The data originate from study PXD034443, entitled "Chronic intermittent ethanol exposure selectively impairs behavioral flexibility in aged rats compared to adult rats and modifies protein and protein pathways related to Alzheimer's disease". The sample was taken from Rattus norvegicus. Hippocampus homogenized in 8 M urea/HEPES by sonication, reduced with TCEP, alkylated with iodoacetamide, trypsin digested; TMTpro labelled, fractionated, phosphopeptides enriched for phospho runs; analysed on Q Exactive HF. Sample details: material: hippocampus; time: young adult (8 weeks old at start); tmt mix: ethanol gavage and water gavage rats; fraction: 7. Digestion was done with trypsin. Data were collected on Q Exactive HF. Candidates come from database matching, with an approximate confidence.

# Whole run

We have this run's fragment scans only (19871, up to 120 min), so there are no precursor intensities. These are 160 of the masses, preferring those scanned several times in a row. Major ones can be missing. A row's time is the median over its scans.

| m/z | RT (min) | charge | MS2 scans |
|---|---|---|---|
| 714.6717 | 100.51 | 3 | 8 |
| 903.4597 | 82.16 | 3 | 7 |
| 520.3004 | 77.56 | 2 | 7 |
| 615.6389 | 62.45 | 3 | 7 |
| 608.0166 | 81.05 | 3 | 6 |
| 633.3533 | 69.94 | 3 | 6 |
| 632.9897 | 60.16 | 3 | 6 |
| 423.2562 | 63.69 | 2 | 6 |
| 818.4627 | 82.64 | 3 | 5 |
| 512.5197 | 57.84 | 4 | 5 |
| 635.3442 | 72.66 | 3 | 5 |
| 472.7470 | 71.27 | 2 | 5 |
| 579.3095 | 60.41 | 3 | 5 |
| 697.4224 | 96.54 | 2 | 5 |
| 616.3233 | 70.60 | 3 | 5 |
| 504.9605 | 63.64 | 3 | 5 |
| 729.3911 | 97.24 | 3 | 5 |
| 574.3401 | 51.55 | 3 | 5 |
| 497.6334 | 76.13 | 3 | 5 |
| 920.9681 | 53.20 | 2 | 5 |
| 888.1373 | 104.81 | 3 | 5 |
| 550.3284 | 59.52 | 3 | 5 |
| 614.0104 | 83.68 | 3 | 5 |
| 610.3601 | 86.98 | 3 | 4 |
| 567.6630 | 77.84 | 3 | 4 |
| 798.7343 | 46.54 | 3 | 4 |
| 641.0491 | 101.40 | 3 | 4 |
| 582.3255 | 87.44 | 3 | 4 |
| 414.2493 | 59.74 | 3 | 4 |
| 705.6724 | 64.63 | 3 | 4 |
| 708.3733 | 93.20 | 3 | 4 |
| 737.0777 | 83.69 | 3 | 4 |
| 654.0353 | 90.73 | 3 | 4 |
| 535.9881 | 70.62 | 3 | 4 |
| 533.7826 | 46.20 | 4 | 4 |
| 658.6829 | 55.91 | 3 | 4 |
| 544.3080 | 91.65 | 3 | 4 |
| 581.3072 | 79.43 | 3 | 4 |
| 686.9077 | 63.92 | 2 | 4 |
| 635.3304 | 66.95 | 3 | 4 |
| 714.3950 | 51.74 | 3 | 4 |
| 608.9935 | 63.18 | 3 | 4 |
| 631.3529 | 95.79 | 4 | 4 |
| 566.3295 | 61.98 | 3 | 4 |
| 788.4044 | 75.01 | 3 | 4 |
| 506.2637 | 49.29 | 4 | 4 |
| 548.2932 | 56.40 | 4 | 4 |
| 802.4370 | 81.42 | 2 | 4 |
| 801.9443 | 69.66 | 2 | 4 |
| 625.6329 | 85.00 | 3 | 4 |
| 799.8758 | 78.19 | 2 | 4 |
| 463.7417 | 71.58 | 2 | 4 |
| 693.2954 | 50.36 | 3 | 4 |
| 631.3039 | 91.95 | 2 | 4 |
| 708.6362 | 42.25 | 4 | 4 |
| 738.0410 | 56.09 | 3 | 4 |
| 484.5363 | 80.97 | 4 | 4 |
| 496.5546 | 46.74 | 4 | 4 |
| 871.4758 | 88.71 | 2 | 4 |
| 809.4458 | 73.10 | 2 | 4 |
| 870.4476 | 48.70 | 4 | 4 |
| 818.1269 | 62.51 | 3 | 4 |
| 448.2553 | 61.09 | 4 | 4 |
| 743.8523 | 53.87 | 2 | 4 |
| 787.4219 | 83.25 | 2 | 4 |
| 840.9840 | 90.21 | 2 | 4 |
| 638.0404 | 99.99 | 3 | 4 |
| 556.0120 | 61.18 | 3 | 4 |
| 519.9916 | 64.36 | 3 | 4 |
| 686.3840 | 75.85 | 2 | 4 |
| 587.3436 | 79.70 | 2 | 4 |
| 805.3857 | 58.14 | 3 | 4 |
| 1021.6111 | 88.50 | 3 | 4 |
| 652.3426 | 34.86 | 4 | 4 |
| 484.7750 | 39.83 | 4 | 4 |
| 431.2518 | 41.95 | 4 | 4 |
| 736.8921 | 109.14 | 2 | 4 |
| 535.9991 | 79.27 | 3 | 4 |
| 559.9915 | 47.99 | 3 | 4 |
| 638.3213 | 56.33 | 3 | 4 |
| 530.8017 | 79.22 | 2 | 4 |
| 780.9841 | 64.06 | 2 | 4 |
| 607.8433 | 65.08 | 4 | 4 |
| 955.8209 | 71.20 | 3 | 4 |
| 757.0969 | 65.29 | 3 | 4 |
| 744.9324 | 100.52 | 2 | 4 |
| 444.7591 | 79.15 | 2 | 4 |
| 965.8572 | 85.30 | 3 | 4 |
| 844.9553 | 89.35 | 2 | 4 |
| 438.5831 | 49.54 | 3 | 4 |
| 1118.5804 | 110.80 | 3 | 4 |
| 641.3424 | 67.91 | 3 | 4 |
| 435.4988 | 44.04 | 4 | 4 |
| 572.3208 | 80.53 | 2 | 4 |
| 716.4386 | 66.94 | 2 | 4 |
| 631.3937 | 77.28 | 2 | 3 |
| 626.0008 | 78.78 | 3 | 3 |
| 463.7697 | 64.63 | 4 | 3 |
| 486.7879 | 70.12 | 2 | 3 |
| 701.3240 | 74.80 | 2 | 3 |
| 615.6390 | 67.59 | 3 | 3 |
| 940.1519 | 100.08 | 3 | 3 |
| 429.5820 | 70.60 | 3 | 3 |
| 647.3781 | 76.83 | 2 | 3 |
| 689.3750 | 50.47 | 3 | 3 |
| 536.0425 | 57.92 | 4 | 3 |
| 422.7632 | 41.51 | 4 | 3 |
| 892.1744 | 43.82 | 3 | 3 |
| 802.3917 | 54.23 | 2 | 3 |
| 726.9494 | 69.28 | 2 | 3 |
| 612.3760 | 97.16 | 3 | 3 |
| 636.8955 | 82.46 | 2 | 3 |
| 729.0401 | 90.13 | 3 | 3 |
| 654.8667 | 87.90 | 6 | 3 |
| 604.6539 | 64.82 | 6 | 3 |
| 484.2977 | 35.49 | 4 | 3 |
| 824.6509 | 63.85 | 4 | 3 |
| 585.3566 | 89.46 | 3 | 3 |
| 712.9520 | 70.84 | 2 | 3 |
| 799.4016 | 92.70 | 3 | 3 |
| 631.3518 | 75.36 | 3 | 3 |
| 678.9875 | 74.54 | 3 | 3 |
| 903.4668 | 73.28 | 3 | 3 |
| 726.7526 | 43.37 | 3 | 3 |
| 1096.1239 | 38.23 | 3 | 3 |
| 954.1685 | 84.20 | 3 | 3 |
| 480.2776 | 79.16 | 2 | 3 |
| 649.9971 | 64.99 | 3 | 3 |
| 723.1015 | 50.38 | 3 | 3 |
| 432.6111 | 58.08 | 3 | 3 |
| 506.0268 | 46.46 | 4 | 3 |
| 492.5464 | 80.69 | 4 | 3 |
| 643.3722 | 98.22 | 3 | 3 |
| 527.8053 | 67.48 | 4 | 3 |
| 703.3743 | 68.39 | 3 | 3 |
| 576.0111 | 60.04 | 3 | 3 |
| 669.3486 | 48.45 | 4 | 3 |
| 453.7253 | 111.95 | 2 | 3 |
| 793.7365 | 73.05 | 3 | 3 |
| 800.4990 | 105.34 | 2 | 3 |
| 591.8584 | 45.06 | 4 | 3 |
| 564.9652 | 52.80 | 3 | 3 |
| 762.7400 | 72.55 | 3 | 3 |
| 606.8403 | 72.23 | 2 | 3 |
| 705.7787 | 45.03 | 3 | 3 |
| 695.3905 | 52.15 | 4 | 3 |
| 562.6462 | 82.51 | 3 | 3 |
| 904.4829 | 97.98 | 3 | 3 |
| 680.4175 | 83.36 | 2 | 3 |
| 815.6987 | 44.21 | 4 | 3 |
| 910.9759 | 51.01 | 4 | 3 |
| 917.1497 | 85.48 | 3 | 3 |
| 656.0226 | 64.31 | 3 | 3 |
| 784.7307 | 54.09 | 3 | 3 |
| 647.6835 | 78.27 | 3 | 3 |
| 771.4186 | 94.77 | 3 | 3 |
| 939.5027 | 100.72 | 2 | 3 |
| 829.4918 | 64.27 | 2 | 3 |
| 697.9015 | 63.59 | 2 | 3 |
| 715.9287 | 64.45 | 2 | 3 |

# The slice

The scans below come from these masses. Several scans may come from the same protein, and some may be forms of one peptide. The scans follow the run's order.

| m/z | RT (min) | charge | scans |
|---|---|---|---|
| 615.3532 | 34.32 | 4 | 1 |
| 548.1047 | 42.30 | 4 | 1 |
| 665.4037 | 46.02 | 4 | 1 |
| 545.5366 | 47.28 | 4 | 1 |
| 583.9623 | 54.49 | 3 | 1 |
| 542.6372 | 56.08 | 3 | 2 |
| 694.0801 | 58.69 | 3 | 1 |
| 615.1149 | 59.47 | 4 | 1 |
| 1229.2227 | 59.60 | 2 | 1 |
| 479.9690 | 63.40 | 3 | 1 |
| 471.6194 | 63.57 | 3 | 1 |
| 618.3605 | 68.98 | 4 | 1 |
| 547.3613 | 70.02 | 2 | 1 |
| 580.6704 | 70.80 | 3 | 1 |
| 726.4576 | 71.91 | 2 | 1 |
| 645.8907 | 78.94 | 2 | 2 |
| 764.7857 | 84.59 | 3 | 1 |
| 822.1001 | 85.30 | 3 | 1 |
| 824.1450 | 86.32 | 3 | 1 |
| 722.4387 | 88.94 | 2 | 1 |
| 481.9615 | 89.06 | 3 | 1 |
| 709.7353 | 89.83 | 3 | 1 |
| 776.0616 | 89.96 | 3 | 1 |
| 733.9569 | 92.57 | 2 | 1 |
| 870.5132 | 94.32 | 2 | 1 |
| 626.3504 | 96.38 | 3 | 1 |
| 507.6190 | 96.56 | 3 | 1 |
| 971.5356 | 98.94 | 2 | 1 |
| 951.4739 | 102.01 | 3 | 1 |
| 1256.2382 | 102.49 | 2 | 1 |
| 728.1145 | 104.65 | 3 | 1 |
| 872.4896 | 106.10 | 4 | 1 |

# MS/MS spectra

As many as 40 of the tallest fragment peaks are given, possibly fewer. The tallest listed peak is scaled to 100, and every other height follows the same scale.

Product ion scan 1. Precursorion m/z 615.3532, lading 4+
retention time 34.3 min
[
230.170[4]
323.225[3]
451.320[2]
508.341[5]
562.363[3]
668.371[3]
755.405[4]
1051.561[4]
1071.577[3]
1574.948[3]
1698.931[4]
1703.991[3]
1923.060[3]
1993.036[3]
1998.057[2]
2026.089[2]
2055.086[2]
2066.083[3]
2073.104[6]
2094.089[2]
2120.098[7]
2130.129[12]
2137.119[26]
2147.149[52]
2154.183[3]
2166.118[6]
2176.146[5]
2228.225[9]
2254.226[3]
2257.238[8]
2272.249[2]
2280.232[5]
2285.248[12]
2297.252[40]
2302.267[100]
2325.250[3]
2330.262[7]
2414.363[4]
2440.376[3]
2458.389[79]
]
Ion assignments: y1 at 451.320, y2 at 508.341, y3 at 668.371, y4 at 755.405, y10 at 1698.931, b2 at 562.363, b9 at 1574.948, b10 at 1703.991, prec at 2458.389
Matches:
1. [+304.2071]-TRPTPVK[+304.2071]GEESC[+57.0215]GK[+304.2071] - 90%

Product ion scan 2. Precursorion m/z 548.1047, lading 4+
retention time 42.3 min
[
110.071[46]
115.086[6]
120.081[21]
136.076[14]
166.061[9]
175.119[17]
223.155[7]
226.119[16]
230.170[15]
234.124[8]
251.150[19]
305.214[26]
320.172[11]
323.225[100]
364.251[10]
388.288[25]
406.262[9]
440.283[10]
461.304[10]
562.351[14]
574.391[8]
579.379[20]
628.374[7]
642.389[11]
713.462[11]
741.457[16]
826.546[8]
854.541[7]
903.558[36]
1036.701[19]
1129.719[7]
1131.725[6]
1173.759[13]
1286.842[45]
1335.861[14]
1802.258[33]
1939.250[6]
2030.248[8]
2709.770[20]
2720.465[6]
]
Ion assignments: y2 at 579.379, y5 at 903.558, y6 at 1335.861, b3 at 642.389, b4 at 741.457, b5 at 854.541, b6 at 1286.842, y2-17 at 562.351, a4 at 713.462, a5 at 826.546, immonium H at 110.071, whole tag at 305.214
Matches:
1. [+304.2071]-LHSVLK[+304.2071]PQVQK[+304.2071] - 99%

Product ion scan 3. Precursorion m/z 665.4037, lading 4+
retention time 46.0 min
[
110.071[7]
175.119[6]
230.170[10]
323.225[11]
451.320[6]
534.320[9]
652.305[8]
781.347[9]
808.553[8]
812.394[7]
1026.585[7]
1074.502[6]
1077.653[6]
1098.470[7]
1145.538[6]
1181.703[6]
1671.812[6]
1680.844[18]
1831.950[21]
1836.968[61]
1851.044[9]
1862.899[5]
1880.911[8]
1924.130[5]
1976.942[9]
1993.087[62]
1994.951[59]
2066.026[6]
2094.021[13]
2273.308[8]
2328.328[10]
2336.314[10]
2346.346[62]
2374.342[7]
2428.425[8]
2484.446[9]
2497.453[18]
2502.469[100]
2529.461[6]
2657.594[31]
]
Ion assignments: y1 at 451.320, y12 at 1851.044, b2 at 808.553, b5 at 1077.653, b10 at 1924.130
Matches:
1. [+304.2071]-AK[+304.2071]PGDEGK[+304.2071]VEQGVK[+304.2071] - 90%

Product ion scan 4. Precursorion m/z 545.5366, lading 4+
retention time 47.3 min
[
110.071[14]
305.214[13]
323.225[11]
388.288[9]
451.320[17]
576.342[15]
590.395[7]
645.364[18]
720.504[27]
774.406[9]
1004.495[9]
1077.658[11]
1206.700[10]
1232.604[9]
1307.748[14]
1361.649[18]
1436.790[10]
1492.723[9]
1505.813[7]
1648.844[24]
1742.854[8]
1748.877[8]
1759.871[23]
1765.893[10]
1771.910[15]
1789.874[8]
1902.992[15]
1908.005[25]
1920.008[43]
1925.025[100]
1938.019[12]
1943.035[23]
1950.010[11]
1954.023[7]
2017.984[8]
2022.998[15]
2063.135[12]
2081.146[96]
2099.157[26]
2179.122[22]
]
Ion assignments: y1 at 451.320, y3 at 720.504, y6 at 1077.658, y7 at 1206.700, y8 at 1307.748, y9 at 1436.790, b2 at 576.342, y2-17 at 590.395, y10-98 at 1505.813, b3-98 at 645.364, b4-98 at 774.406, b6-98 at 1004.495, b8-98 at 1232.604, b9-98 at 1361.649, prec at 2179.122, whole tag at 305.214
Matches:
1. [+304.2071]-RDS[+79.9663]ETEVEELRK[+304.2071] - 98%

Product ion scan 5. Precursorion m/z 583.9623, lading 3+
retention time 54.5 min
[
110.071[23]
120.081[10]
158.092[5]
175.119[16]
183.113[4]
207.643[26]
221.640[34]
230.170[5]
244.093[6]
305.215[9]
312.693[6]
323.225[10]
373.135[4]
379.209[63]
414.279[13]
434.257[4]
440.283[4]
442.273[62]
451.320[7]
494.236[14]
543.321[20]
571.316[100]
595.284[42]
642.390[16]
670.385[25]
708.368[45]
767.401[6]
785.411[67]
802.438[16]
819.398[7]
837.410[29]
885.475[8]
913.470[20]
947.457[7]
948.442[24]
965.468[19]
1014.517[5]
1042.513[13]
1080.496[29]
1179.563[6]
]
Ion assignments: y1 at 175.119, y3 at 379.209, y4 at 494.236, y5 at 595.284, y6 at 708.368, y7 at 837.410, y8 at 965.468, y9 at 1080.496, y10 at 1179.563, b1 at 442.273, b1^2 at 221.640, b2 at 571.316, b3 at 670.385, b4 at 785.411, b5 at 913.470, b6 at 1042.513, y1-17 at 158.092, y7-18 at 819.398, y8-18 at 947.457, y8-17 at 948.442, b4-18 at 767.401, a1 at 414.279, a2 at 543.321, a3 at 642.390, a5 at 885.475, a6 at 1014.517, int DQ at 244.093, int DQE at 373.135, immonium H at 110.071, immonium F at 120.081, whole tag at 305.215
Matches:
1. [+304.2071]-HEVDQELTDGFR - 99%

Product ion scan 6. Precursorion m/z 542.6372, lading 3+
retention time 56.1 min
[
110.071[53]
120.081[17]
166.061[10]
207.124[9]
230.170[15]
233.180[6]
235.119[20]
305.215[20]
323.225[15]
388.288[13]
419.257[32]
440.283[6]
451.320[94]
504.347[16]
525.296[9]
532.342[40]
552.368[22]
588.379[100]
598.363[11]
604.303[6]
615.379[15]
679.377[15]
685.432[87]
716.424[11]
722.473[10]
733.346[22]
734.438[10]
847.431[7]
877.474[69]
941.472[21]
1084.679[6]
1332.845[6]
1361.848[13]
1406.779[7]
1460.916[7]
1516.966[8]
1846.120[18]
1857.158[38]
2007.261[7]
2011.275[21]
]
Ion assignments: y1 at 451.320, y2 at 588.379, y3 at 685.432, b1 at 419.257, b2 at 532.342, b3 at 679.377, b5 at 941.472, b3-64 at 615.379, b5-64 at 877.474, a2 at 504.347, int PH-28 at 207.124, int PH at 235.119, immonium H at 110.071, immonium F at 120.081, whole tag at 305.215
Matches:
1. [+304.2071]-NIM[+15.9949]FDPHK[+304.2071] - 99%

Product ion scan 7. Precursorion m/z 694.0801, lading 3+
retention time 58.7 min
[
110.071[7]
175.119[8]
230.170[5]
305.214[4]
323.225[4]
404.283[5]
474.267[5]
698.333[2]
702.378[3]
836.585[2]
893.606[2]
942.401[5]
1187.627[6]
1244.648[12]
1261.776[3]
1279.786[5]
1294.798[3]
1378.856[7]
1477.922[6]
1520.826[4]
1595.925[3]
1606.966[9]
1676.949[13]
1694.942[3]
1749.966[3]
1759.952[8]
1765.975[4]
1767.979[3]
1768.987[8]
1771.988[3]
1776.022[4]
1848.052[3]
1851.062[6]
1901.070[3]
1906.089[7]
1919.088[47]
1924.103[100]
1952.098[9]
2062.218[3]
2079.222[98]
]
Ion assignments: y1 at 175.119, y4 at 474.267, y6 at 702.378, y11 at 1187.627, y12 at 1244.648, y13 at 1676.949, b1 at 404.283, b2 at 836.585, b3 at 893.606, b7 at 1279.786, b8 at 1378.856, b9 at 1477.922, b10 at 1606.966, b7-18 at 1261.776, whole tag at 305.214
Matches:
1. [+304.2071]-VK[+304.2071]GPSTTVVEVAER - 99%

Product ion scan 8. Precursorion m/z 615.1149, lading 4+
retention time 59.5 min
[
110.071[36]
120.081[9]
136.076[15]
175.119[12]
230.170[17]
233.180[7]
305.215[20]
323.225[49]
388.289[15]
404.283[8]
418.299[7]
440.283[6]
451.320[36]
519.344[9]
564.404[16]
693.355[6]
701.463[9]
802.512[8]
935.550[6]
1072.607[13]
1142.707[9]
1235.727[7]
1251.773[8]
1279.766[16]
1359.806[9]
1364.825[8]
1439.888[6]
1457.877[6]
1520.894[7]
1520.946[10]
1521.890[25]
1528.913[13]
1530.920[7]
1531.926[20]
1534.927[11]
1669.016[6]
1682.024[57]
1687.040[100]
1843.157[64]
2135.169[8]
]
Ion assignments: y1 at 451.320, b1 at 418.299, b2 at 519.344, whole tag at 305.215
Matches:
1. [+304.2071]-LTPESQSK[+304.2071]PLETSK[+304.2071] - 60%
2. something unlisted - 40%

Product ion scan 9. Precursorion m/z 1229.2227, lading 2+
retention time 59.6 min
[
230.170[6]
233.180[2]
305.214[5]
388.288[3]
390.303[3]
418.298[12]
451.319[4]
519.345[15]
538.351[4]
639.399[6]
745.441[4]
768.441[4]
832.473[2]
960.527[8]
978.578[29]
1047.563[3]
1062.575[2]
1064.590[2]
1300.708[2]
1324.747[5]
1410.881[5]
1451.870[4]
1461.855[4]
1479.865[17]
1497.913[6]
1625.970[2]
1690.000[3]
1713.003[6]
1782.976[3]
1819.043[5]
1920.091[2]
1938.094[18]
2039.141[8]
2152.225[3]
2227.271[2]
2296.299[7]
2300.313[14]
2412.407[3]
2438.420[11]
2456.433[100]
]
Ion assignments: y1 at 451.319, y2 at 538.351, y3 at 639.399, y4 at 768.441, y6 at 978.578, y7 at 1410.881, y8 at 1497.913, y9 at 1625.970, y10 at 1713.003, b1 at 418.298, b2 at 519.345, b4 at 745.441, b5 at 832.473, b6 at 960.527, b7 at 1047.563, b8 at 1479.865, b10 at 1690.000, b11 at 1819.043, b12 at 1920.091, b8-18 at 1461.855, a1 at 390.303, a8 at 1451.870, whole tag at 305.214
Matches:
1. [+304.2071]-LTPESQSK[+304.2071]PLETSK[+304.2071] - 99%

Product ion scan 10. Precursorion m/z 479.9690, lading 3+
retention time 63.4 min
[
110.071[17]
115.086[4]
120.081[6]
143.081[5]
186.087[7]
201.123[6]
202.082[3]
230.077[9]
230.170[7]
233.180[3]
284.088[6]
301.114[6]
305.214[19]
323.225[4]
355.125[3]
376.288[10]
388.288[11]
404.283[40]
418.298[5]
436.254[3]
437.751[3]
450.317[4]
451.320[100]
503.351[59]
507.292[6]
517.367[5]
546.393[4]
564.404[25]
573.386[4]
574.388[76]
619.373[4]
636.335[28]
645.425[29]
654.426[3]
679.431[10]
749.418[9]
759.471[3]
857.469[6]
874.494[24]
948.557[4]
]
Ion assignments: y1 at 451.320, y2 at 564.404, y3 at 679.431, b1 at 404.283, b2 at 503.351, b3 at 574.388, b4 at 645.425, b5 at 759.471, b6 at 874.494, b6-17 at 857.469, a1 at 376.288, a3 at 546.393, int AA-28 at 115.086, int AA at 143.081, int AN at 186.087, int ND-28 at 202.082, int ND at 230.077, int AND at 301.114, whole tag at 305.214
Matches:
1. [+304.2071]-VVAANDLK[+304.2071] - 99%

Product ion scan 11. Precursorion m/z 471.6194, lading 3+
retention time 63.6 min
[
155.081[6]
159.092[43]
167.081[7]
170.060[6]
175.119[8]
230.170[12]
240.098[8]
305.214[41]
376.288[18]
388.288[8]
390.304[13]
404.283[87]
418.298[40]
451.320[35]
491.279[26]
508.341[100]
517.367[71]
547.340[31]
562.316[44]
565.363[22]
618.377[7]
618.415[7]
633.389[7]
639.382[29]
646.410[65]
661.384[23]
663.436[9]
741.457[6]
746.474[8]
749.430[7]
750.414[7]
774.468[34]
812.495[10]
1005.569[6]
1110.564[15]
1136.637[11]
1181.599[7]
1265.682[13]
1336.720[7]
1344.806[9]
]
Ion assignments: y1 at 451.320, y2 at 508.341, y3 at 639.382, b1 at 404.283, b2 at 517.367, b3 at 646.410, b4 at 774.468, y4-18 at 749.430, y4-17 at 750.414, a1 at 376.288, a3 at 618.415, a4 at 746.474, whole tag at 305.214
Matches:
1. [+304.2071]-VIEQMGK[+304.2071] - 99%

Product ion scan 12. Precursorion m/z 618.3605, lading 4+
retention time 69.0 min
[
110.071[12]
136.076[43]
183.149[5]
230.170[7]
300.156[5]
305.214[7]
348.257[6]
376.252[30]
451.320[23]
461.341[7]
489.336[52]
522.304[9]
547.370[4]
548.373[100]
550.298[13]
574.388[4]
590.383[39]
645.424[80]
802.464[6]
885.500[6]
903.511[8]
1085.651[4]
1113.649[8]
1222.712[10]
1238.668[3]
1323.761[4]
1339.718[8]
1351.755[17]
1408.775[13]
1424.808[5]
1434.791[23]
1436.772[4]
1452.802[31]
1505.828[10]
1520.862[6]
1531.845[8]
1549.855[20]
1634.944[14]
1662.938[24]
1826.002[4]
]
Ion assignments: y1 at 451.320, y2 at 548.373, y3 at 645.424, b9 at 1222.712, b10 at 1351.755, b11 at 1452.802, b12 at 1549.855, b13 at 1662.938, b14 at 1826.002, b11-18 at 1434.791, b12-18 at 1531.845, a10 at 1323.761, a11 at 1424.808, a13 at 1634.944, int GEL at 300.156, immonium H at 110.071, immonium Y at 136.076, whole tag at 305.214
Matches:
1. [+304.2071]-IGELHPSLAETPLYPPK[+304.2071] - 99%

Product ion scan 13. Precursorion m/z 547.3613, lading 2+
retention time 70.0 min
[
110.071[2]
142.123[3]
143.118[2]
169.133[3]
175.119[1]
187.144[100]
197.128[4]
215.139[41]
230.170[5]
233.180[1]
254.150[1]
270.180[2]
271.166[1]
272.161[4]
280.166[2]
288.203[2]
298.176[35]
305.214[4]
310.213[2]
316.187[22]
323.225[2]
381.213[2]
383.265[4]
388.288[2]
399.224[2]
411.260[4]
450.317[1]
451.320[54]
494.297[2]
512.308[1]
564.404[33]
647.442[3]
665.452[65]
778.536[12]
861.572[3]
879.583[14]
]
Ion assignments: y1 at 451.320, y2 at 564.404, y3 at 665.452, y4 at 778.536, y5 at 879.583, b2 at 215.139, b3 at 316.187, y3-18 at 647.442, y5-18 at 861.572, b2-18 at 197.128, b3-18 at 298.176, b4-18 at 411.260, b5-18 at 512.308, a2 at 187.144, whole tag at 305.214
Matches:
1. TITITLK[+304.2071] - 99%

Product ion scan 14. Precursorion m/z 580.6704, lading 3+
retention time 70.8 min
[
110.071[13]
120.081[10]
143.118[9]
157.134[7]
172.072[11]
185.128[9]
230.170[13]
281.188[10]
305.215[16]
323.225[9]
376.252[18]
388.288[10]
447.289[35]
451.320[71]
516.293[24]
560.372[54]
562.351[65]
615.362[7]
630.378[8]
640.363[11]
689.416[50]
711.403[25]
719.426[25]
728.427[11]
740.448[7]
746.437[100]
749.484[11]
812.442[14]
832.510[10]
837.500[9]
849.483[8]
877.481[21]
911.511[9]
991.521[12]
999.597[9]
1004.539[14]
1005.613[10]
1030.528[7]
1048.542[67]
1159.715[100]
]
Ion assignments: y1 at 451.320, y4 at 749.484, b1 at 376.252, b2 at 447.289, b3 at 560.372, b4 at 689.416, b5 at 746.437, b6 at 877.481, b7 at 991.521, b8 at 1048.542, y2-17 at 562.351, b5-18 at 728.427, b8-18 at 1030.528, a6 at 849.483, int AL-28 at 157.134, int NG at 172.072, int AL at 185.128, whole tag at 305.215
Matches:
1. [+304.2071]-AALEGMNGIQK[+304.2071] - 99%

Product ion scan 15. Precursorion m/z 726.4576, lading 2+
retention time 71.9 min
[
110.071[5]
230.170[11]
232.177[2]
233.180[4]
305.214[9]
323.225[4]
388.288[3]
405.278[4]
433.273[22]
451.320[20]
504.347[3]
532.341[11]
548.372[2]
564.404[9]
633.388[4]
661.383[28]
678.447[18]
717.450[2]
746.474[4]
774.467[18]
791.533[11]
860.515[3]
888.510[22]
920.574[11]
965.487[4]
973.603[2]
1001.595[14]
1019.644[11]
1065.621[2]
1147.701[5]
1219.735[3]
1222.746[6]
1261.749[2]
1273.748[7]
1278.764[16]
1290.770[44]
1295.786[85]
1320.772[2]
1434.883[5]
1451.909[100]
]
Ion assignments: y1 at 451.320, y2 at 564.404, y3 at 678.447, y4 at 791.533, y5 at 920.574, y6 at 1019.644, b1 at 433.273, b2 at 532.341, b3 at 661.383, b4 at 774.467, b5 at 888.510, b6 at 1001.595, a1 at 405.278, a2 at 504.347, a3 at 633.388, a4 at 746.474, a5 at 860.515, a6 at 973.603, prec-18^2 at 717.450, prec at 1451.909, whole tag at 305.214
Matches:
1. [+304.2071]-QVEINLK[+304.2071] - 99%

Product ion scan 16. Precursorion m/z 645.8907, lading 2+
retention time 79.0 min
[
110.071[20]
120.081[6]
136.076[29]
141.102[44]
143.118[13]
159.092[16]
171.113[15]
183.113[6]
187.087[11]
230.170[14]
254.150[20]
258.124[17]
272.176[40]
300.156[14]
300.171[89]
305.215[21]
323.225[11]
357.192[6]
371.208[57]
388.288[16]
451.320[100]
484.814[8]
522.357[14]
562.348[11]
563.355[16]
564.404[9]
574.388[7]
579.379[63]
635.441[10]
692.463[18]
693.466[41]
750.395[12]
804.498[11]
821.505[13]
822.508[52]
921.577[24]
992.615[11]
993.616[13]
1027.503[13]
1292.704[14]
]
Ion assignments: y1 at 451.320, y2 at 579.379, y3 at 692.463, y4 at 821.505, b2 at 300.171, b3 at 371.208, y2-17 at 562.348, a2 at 272.176, int AV-28 at 143.118, int AV at 171.113, int WA at 258.124, int AVE at 300.156, int WAV at 357.192, immonium W at 159.092, whole tag at 305.215
Matches:
1. LWAVELQK[+304.2071] - 99%

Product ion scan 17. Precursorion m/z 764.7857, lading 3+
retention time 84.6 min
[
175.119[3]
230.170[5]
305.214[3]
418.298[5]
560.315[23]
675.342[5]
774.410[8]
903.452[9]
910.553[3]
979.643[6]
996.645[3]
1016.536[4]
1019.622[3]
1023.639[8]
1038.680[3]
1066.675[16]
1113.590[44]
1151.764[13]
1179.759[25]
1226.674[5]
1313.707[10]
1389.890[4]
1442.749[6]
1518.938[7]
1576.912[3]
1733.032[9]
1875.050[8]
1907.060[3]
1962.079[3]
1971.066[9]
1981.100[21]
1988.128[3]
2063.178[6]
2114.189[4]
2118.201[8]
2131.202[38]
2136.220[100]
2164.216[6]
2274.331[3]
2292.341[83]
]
Ion assignments: y1 at 175.119, y5 at 560.315, y6 at 675.342, y7 at 774.410, y8 at 903.452, y9 at 1016.536, y10 at 1113.590, y11 at 1226.674, y12 at 1313.707, y13 at 1442.749, y14 at 1875.050, b1 at 418.298, b3 at 979.643, b4 at 1066.675, b5 at 1179.759, b7 at 1389.890, b8 at 1518.938, b10 at 1733.032, a4 at 1038.680, a5 at 1151.764, prec at 2292.341, whole tag at 305.214
Matches:
1. [+304.2071]-LK[+304.2071]ESLPIEVDQLSGR - 99%

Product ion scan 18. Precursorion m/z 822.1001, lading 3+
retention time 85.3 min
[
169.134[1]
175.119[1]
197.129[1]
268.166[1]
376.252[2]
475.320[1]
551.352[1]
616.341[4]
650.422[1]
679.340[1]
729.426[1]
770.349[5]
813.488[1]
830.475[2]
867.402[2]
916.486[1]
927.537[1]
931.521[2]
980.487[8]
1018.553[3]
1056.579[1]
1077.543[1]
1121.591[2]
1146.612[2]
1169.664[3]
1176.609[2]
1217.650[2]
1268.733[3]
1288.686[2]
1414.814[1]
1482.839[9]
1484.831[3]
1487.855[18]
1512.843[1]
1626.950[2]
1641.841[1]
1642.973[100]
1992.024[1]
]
Ion assignments: y1 at 175.119, y6 at 616.341, y7 at 729.426, y8 at 830.475, y9 at 931.521, y10 at 1018.553, y11 at 1146.612, y12 at 1217.650, y13 at 1288.686, b4 at 770.349, b5 at 867.402, b6 at 980.487, b7 at 1077.543, b8 at 1176.609, b6-64 at 916.486, int PVA at 268.166
Matches:
1. [+304.2071]-SM[+15.9949]C[+57.0215]APLPVAAQSTTLPSLSGR - 99%
Apparently also in the isolation window: [+304.2071]-AVLENNLGAAVLR, 2+, precursor 822.49. Ions: b2 at 475.320, y9 at 927.537, y10 at 1056.579, y11 at 1169.664, y12 at 1268.733

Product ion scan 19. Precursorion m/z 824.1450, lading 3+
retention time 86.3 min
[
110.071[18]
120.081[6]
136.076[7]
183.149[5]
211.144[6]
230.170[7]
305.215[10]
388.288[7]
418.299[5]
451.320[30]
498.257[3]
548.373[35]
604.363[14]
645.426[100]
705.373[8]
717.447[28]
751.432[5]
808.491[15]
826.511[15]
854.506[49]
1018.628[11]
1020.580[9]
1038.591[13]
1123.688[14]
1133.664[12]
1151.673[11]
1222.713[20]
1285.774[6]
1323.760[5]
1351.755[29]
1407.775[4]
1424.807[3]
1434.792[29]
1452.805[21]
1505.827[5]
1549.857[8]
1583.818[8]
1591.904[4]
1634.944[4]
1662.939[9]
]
The same neutral mass as scan 12, in a different charge state, but 17 min later. The peaks in common include that scan's b9, b10, b11, b12, b13, y1, y2 and y3.
Ion assignments: y1 at 451.320, y2 at 548.373, y3 at 645.426, y4 at 808.491, y6 at 1018.628, b1 at 418.299, b3 at 604.363, b4 at 717.447, b5 at 854.506, b7 at 1038.591, b8 at 1151.673, b9 at 1222.713, b10 at 1351.755, b11 at 1452.805, b12 at 1549.857, b13 at 1662.939, y11-18^2 at 751.432, b7-18 at 1020.580, b8-18 at 1133.664, b11-18 at 1434.792, a5 at 826.511, a8 at 1123.688, a10 at 1323.760, a11 at 1424.807, a13 at 1634.944, int PL-28 at 183.149, int PL at 211.144, int PSLAE at 498.257, immonium H at 110.071, immonium Y at 136.076, whole tag at 305.215
Matches:
1. [+304.2071]-IGELHPSLAETPLYPPK[+304.2071] - 99%

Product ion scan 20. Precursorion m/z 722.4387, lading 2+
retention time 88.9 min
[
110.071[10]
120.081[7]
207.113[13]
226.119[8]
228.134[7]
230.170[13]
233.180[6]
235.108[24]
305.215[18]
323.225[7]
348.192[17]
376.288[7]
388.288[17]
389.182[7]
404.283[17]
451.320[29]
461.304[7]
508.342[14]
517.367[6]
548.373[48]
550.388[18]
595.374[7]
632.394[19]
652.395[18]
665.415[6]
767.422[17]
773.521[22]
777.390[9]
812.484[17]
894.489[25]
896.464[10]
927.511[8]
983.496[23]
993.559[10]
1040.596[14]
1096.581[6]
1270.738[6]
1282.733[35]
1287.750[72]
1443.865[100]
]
Ion assignments: y1 at 451.320, y2 at 550.388, y3 at 665.415, y4 at 812.484, y5 at 927.511, y6 at 1040.596, b1 at 404.283, b2 at 517.367, b3 at 632.394, b5 at 894.489, b6 at 993.559, a1 at 376.288, prec at 1443.865, immonium F at 120.081, whole tag at 305.215
Matches:
1. [+304.2071]-VLDFDVK[+304.2071] - 99%

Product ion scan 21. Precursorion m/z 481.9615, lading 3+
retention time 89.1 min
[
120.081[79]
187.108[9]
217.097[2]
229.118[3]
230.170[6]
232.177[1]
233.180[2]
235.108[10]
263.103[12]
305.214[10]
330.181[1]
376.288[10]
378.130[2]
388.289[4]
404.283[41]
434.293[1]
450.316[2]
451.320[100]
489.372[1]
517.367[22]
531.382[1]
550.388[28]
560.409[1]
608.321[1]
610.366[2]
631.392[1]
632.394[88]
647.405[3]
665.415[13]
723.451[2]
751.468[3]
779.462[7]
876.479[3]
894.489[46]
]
Same neutral mass as scan 20, at another charge and at about the same time. The peaks in common include scan 20's b1, b2, b3, b5, y1, y2 and y3.
Ion assignments: y1 at 451.320, y2 at 550.388, y3 at 665.415, b1 at 404.283, b2 at 517.367, b3 at 632.394, b4 at 779.462, b5 at 894.489, y1-17 at 434.293, y3-18 at 647.405, b5-18 at 876.479, a1 at 376.288, a2 at 489.372, a4 at 751.468, int LD at 229.118, int DF-28 at 235.108, int DF at 263.103, int DFD at 378.130, immonium F at 120.081, whole tag at 305.214
Matches:
1. [+304.2071]-VLDFDVK[+304.2071] - 99%

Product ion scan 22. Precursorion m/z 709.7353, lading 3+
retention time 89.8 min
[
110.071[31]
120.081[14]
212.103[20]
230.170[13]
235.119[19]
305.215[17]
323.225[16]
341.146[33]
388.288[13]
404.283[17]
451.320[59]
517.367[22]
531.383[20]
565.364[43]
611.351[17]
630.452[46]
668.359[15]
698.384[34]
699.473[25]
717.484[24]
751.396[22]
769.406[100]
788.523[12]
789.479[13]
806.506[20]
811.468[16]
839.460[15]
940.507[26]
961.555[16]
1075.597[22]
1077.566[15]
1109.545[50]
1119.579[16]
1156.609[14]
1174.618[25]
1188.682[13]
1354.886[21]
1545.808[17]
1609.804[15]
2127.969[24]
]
Ion assignments: y1 at 451.320, y2 at 565.364, y4 at 806.506, b3 at 668.359, b4 at 769.406, b7 at 1109.545, y4-17 at 789.479, b4-18 at 751.396, b11-17 at 1545.808, int PNE at 341.146, immonium F at 120.081, whole tag at 305.215
Matches:
1. [+304.2071]-FDTTPNELVQLNK[+304.2071] - 99%

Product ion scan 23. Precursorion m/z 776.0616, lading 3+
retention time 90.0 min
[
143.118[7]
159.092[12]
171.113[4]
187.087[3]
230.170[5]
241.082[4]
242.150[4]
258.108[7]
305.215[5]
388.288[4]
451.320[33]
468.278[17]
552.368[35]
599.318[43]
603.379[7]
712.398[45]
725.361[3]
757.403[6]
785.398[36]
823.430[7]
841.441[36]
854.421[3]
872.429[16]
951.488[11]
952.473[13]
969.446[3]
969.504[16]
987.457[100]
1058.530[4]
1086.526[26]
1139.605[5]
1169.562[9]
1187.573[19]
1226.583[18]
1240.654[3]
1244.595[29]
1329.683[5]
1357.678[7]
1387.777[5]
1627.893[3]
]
Ion assignments: y1 at 451.320, y2 at 552.368, y3 at 712.398, y4 at 841.441, y5 at 969.504, y7 at 1139.605, y8 at 1240.654, b1 at 468.278, b2 at 599.318, b3 at 785.398, b4 at 872.429, b5 at 987.457, b6 at 1086.526, b7 at 1187.573, b8 at 1244.595, b9 at 1357.678, y4-18 at 823.430, y5-18 at 951.488, y5-17 at 952.473, b4-18 at 854.421, b5-18 at 969.446, b7-18 at 1169.562, b8-18 at 1226.583, a3 at 757.403, a6 at 1058.530, a9 at 1329.683, int GL-28 at 143.118, int GL at 171.113, int LQ at 242.150, int QE at 258.108, immonium W at 159.092, whole tag at 305.215
Matches:
1. [+304.2071]-YMWSDVTGLQEC[+57.0215]TK[+304.2071] - 99%

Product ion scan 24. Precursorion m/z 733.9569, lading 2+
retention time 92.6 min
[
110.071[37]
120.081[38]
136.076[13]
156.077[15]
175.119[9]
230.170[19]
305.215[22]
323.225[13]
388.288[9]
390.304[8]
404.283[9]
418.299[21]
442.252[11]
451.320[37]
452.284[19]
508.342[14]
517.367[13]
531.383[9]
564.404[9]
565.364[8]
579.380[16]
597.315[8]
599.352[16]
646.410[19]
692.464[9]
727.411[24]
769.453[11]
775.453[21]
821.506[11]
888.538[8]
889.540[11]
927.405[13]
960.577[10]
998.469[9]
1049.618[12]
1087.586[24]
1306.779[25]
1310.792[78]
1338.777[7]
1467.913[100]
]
Ion assignments: y1 at 451.320, y2 at 508.342, y3 at 579.380, y4 at 692.464, y5 at 821.506, y7 at 1049.618, b1 at 418.299, b2 at 531.383, b3 at 646.410, b4 at 775.453, b5 at 888.538, a1 at 390.304, whole tag at 305.215
Matches:
1. [+304.2071]-LLDELAGK[+304.2071] - 99%

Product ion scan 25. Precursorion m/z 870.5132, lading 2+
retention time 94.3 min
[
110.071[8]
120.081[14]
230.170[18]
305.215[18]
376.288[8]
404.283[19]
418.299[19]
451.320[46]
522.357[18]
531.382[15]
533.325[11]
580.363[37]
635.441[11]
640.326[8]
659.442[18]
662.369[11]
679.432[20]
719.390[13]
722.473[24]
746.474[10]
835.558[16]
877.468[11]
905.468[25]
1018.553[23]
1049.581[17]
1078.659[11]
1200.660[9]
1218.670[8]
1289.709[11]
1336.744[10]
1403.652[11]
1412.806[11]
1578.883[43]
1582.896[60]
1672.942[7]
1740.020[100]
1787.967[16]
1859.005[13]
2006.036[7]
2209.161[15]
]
Ion assignments: y1 at 451.320, y2 at 522.357, y3 at 635.441, y4 at 722.473, y5 at 835.558, y7 at 1078.659, y9 at 1336.744, b1 at 404.283, b2 at 533.325, b3 at 662.369, b4 at 719.390, b5 at 905.468, b6 at 1018.553, b8 at 1218.670, b9 at 1289.709, b8-18 at 1200.660, a1 at 376.288, a5 at 877.468, prec at 1740.020, whole tag at 305.215
Matches:
1. [+304.2071]-VEEGWLSLAK[+304.2071] - 99%

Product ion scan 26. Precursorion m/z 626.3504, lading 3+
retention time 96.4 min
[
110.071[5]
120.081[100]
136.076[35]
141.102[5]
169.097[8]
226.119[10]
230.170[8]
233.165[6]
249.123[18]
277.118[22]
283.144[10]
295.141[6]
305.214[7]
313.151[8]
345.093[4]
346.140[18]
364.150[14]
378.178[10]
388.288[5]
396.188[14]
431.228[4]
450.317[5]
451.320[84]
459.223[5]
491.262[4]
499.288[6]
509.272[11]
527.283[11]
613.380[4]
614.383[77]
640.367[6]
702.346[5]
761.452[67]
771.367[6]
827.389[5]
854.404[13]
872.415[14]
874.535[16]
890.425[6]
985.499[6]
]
Ion assignments: y1 at 451.320, y2 at 614.383, y3 at 761.452, y4 at 874.535, b2 at 277.118, b3 at 364.150, b7 at 702.346, b9 at 890.425, b3-18 at 346.140, b4-18 at 459.223, b8-18 at 771.367, b9-18 at 872.415, b10-18 at 985.499, a2 at 249.123, int PA-28 at 141.102, int PA at 169.097, int PAG at 226.119, int PAGS at 313.151, int PAGSTL at 527.283, immonium F at 120.081, immonium Y at 136.076, whole tag at 305.214
Matches:
1. FESLPAGSTLIFYK[+304.2071] - 99%

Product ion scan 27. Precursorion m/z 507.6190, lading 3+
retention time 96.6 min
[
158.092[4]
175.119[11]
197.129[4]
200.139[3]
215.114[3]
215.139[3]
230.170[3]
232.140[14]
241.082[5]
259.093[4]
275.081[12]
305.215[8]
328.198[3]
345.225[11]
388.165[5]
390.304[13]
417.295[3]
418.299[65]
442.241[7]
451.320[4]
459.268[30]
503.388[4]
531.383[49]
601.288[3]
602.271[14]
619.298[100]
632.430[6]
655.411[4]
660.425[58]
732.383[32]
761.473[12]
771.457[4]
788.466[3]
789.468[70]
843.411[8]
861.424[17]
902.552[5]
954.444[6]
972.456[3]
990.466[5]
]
Ion assignments: y1 at 175.119, y2 at 232.140, y3 at 345.225, y4 at 459.268, y5 at 619.298, y6 at 732.383, y7 at 861.424, y8 at 990.466, b1 at 418.299, b2 at 531.383, b3 at 660.425, b4 at 789.468, b5 at 902.552, y1-17 at 158.092, y2-17 at 215.114, y3-17 at 328.198, y4-17 at 442.241, y5-17 at 602.271, y7-18 at 843.411, y8-18 at 972.456, b4-18 at 771.457, a1 at 390.304, a2 at 503.388, a3 at 632.430, a4 at 761.473, int EE-18 at 241.082, int EE at 259.093, int C[+57.0215]N at 275.081, int IC[+57.0215]N at 388.165, whole tag at 305.215
Matches:
1. [+304.2071]-LLEEIC[+57.0215]NLGR - 99%

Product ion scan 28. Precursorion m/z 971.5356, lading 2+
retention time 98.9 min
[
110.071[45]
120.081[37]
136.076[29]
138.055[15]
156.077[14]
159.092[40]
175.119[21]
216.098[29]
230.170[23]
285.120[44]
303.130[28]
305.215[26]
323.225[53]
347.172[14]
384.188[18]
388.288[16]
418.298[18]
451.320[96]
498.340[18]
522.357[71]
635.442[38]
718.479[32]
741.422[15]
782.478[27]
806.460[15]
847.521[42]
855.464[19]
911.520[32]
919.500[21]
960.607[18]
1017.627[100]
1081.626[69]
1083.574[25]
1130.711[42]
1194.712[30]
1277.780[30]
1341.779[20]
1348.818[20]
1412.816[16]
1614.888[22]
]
Ion assignments: y1 at 451.320, y2 at 522.357, y3 at 635.442, y4 at 782.478, y5 at 911.520, y7 at 1081.626, y8 at 1194.712, y9 at 1341.779, y10 at 1412.816, b2 at 216.098, b3 at 303.130, y4-64 at 718.479, y5-64 at 847.521, y6-64 at 960.607, y7-64 at 1017.627, y8-64 at 1130.711, y9-64 at 1277.780, y10-64 at 1348.818, b3-18 at 285.120, b4-18 at 384.188, int QAF at 347.172, immonium F at 120.081, whole tag at 305.215
Matches:
1. TNSVQAFLGLEM[+15.9949]LAK[+304.2071] - 99%

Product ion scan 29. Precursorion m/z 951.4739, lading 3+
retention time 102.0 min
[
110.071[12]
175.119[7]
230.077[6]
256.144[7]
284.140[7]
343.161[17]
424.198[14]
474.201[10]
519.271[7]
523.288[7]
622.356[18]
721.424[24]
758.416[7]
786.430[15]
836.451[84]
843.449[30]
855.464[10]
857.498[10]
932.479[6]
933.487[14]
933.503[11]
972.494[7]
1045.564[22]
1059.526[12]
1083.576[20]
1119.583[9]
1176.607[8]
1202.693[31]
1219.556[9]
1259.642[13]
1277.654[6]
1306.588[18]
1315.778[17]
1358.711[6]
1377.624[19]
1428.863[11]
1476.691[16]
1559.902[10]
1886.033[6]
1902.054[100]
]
Ion assignments: y1 at 175.119, y4 at 519.271, y7 at 786.430, y8 at 843.449, y9 at 972.494, y10 at 1059.526, y11 at 1219.556, y12 at 1306.588, y13 at 1377.624, y14 at 1476.691, b2 at 523.288, b3 at 622.356, b4 at 721.424, b5 at 836.451, b6 at 933.503, b7 at 1119.583, b8 at 1176.607, b9 at 1277.654, b9-18 at 1259.642, b10-18 at 1358.711, int PW-28 at 256.144, int PW at 284.140
Matches:
1. [+304.2071]-SMVVDPWGTVVASC[+57.0215]SEGPGLC[+57.0215]LAR - 99%

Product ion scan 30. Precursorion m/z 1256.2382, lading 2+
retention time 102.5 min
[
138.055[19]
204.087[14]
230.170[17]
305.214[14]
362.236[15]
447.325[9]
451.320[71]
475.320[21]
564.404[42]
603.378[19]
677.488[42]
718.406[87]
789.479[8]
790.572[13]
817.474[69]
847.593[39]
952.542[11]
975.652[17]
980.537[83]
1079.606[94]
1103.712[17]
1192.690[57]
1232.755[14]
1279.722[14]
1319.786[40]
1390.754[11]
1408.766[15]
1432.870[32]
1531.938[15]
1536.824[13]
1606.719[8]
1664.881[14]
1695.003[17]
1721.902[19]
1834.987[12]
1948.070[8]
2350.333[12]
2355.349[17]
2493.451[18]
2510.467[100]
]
Ion assignments: y1 at 451.320, y2 at 564.404, y3 at 677.488, y4 at 790.572, y5 at 847.593, y6 at 975.652, y7 at 1103.712, y8 at 1232.755, y9 at 1319.786, y10 at 1432.870, y11 at 1531.938, y12 at 1695.003, b1 at 362.236, b2 at 475.320, b3 at 603.378, b4 at 718.406, b5 at 817.474, b6 at 980.537, b7 at 1079.606, b8 at 1192.690, b9 at 1279.722, b10 at 1408.766, b11 at 1536.824, b12 at 1664.881, b13 at 1721.902, b14 at 1834.987, b15 at 1948.070, b10-18 at 1390.754, a2 at 447.325, a5 at 789.479, a6 at 952.542, whole tag at 305.214
Matches:
1. [+304.2071]-GIQDVYVLSEQQGLLLK[+304.2071] - 99%

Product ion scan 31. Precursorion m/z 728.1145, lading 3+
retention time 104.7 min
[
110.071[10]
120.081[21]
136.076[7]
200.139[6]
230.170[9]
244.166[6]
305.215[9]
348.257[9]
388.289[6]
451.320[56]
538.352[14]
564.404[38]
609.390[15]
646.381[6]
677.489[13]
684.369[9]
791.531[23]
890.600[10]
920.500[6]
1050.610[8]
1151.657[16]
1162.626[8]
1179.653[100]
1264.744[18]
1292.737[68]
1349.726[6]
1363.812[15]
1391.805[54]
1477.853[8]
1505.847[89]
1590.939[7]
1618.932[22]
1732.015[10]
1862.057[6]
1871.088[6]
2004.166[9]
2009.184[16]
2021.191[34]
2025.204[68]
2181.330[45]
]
Ion assignments: y1 at 451.320, y2 at 564.404, y3 at 677.489, y4 at 791.531, y5 at 890.600, b6 at 1050.610, b7 at 1179.653, b8 at 1292.737, b9 at 1391.805, b10 at 1505.847, b11 at 1618.932, b12 at 1732.015, b5-17 at 920.500, b7-17 at 1162.626, a7 at 1151.657, a8 at 1264.744, a9 at 1363.812, a10 at 1477.853, a11 at 1590.939, immonium F at 120.081, whole tag at 305.215
Matches:
1. [+304.2071]-MRPTFLEIVNLLK[+304.2071] - 99%

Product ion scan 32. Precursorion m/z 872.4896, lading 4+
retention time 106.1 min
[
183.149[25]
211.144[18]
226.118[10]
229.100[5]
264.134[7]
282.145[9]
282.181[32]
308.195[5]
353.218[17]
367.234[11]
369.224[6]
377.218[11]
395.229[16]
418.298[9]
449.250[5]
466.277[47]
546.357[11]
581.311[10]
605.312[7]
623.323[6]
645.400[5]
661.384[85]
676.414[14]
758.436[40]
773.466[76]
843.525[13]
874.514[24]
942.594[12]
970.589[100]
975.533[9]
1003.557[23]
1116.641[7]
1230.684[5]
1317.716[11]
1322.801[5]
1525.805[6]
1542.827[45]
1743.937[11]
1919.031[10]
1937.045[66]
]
Ion assignments: y3 at 369.224, y4 at 466.277, y6 at 676.414, y7 at 773.466, y8 at 874.514, y9 at 1003.557, y10 at 1116.641, y11 at 1230.684, y12 at 1317.716, y14 at 1542.827, y18 at 1937.045, b1 at 418.298, b2 at 546.357, b3 at 661.384, b4 at 758.436, b6 at 970.589, b10 at 1322.801, y4-17 at 449.250, y14-17 at 1525.805, y18-18 at 1919.031, a6 at 942.594, int PL-28 at 183.149, int PL at 211.144, int PQ at 226.118, int PM at 229.100, int PPS-18 at 264.134, int PPS at 282.145, int PIA at 282.181, int PPL at 308.195, int PIAA at 353.218, int PPSI at 395.229, int PIAAPM at 581.311, int PMPPSI at 623.323
Matches:
1. [+304.2071]-LQDPLVPIAAPMPPSIPQSNLETPPLPPPR - 99%

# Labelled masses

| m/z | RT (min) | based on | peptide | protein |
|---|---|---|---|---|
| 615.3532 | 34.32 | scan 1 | [+304.2071]-TRPTPVK[+304.2071]GEESC[+57.0215]GK[+304.2071] | Lrrc7 |
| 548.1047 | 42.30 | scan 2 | [+304.2071]-LHSVLK[+304.2071]PQVQK[+304.2071] | Synj1 |
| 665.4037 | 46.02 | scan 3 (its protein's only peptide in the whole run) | [+304.2071]-AK[+304.2071]PGDEGK[+304.2071]VEQGVK[+304.2071] | Plekhg5 (rests on one peptide) |
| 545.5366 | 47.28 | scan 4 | [+304.2071]-RDS[+79.9663]ETEVEELRK[+304.2071] | Oxr1 |
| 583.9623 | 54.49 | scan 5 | [+304.2071]-HEVDQELTDGFR | Tor1aip1 |
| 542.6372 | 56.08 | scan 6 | [+304.2071]-NIM[+15.9949]FDPHK[+304.2071] | Oxr1 |
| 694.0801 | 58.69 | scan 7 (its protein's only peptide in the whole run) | [+304.2071]-VK[+304.2071]GPSTTVVEVAER | Pde4a (rests on one peptide) |
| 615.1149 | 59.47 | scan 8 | [+304.2071]-LTPESQSK[+304.2071]PLETSK[+304.2071] (uncertain) | Synj1, if the peptide is right |
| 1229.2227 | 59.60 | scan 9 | [+304.2071]-LTPESQSK[+304.2071]PLETSK[+304.2071] | Synj1 |
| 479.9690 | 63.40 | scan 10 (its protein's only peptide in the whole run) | [+304.2071]-VVAANDLK[+304.2071] | Unc13a (or a close relative) (rests on one peptide) |
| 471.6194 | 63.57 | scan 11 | [+304.2071]-VIEQMGK[+304.2071] | Ddx19a |
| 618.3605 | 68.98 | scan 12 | [+304.2071]-IGELHPSLAETPLYPPK[+304.2071] | Lrrc7 |
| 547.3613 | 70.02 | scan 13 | TITITLK[+304.2071] | Synj1 |
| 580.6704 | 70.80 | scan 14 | [+304.2071]-AALEGMNGIQK[+304.2071] | Huwe1 |
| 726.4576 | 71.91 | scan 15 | [+304.2071]-QVEINLK[+304.2071] | Lrrc7 |
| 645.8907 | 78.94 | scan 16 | LWAVELQK[+304.2071] | Synj1 |
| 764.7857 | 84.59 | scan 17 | [+304.2071]-LK[+304.2071]ESLPIEVDQLSGR | Oxr1 |
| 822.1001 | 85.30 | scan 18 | [+304.2071]-SM[+15.9949]C[+57.0215]APLPVAAQSTTLPSLSGR | Lrrc7 |
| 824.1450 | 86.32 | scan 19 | [+304.2071]-IGELHPSLAETPLYPPK[+304.2071] | Lrrc7 |
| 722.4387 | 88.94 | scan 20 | [+304.2071]-VLDFDVK[+304.2071] | Huwe1 |
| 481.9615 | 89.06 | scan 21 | [+304.2071]-VLDFDVK[+304.2071] | Huwe1 |
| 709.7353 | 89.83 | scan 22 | [+304.2071]-FDTTPNELVQLNK[+304.2071] | Oxr1 |
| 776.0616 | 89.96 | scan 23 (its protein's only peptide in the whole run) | [+304.2071]-YMWSDVTGLQEC[+57.0215]TK[+304.2071] | Tecpr1 (rests on one peptide) |
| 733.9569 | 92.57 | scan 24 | [+304.2071]-LLDELAGK[+304.2071] | Lamb1 |
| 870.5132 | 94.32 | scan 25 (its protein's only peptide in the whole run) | [+304.2071]-VEEGWLSLAK[+304.2071] | Ccdc115 (rests on one peptide) |
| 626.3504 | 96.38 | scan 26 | FESLPAGSTLIFYK[+304.2071] | Tor1aip1 (or a close relative) |
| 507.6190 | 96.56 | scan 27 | [+304.2071]-LLEEIC[+57.0215]NLGR | Huwe1 |
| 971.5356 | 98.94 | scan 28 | TNSVQAFLGLEM[+15.9949]LAK[+304.2071] | Synj1 |
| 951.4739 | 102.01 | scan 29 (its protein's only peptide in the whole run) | [+304.2071]-SMVVDPWGTVVASC[+57.0215]SEGPGLC[+57.0215]LAR | Nit1 (rests on one peptide) |
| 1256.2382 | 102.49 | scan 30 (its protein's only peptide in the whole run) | [+304.2071]-GIQDVYVLSEQQGLLLK[+304.2071] | Mvp (rests on one peptide) |
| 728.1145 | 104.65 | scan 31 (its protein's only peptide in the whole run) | [+304.2071]-MRPTFLEIVNLLK[+304.2071] | Insr (rests on one peptide) |
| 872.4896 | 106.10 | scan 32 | [+304.2071]-LQDPLVPIAAPMPPSIPQSNLETPPLPPPR | Synj1 |

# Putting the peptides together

- Scans 1, 12, 15, 18 and 19: 4 peptides of Leucine-rich repeat-containing protein 7 (Lrrc7, P70587). These scans cover residues 539-566, 639-655 and 1252-1265 of its 1490 residues.
- Scans 2, 9, 13, 16, 28 and 32: 6 peptides of Synaptojanin-1 (Synj1, Q62910). These scans cover residues 347-357, 390-404, 610-617, 963-969, 1216-1229 and 1257-1286 of its 1574 residues. Scan 8 may belong here too.
- Scans 4, 6, 17 and 22: 4 peptides of Oxidation resistance protein 1 (Oxr1, Q4V8B0). These scans cover residues 108-120, 232-239, 275-289 and 486-497 of its 839 residues.
- Scans 5 and 26: 2 peptides of Torsin-1A-interacting protein 1 (Tor1aip1, Q5PQX1). These scans cover residues 459-470 and 481-494 of its 583 residues. 1 of the peptides could also come from a close relative.
- Scans 14, 20, 21 and 27: 3 peptides of E3 ubiquitin-protein ligase HUWE1 (Huwe1, P51593). These scans cover residues 760-769, 4071-4077 and 4392-4402 of its 4454 residues.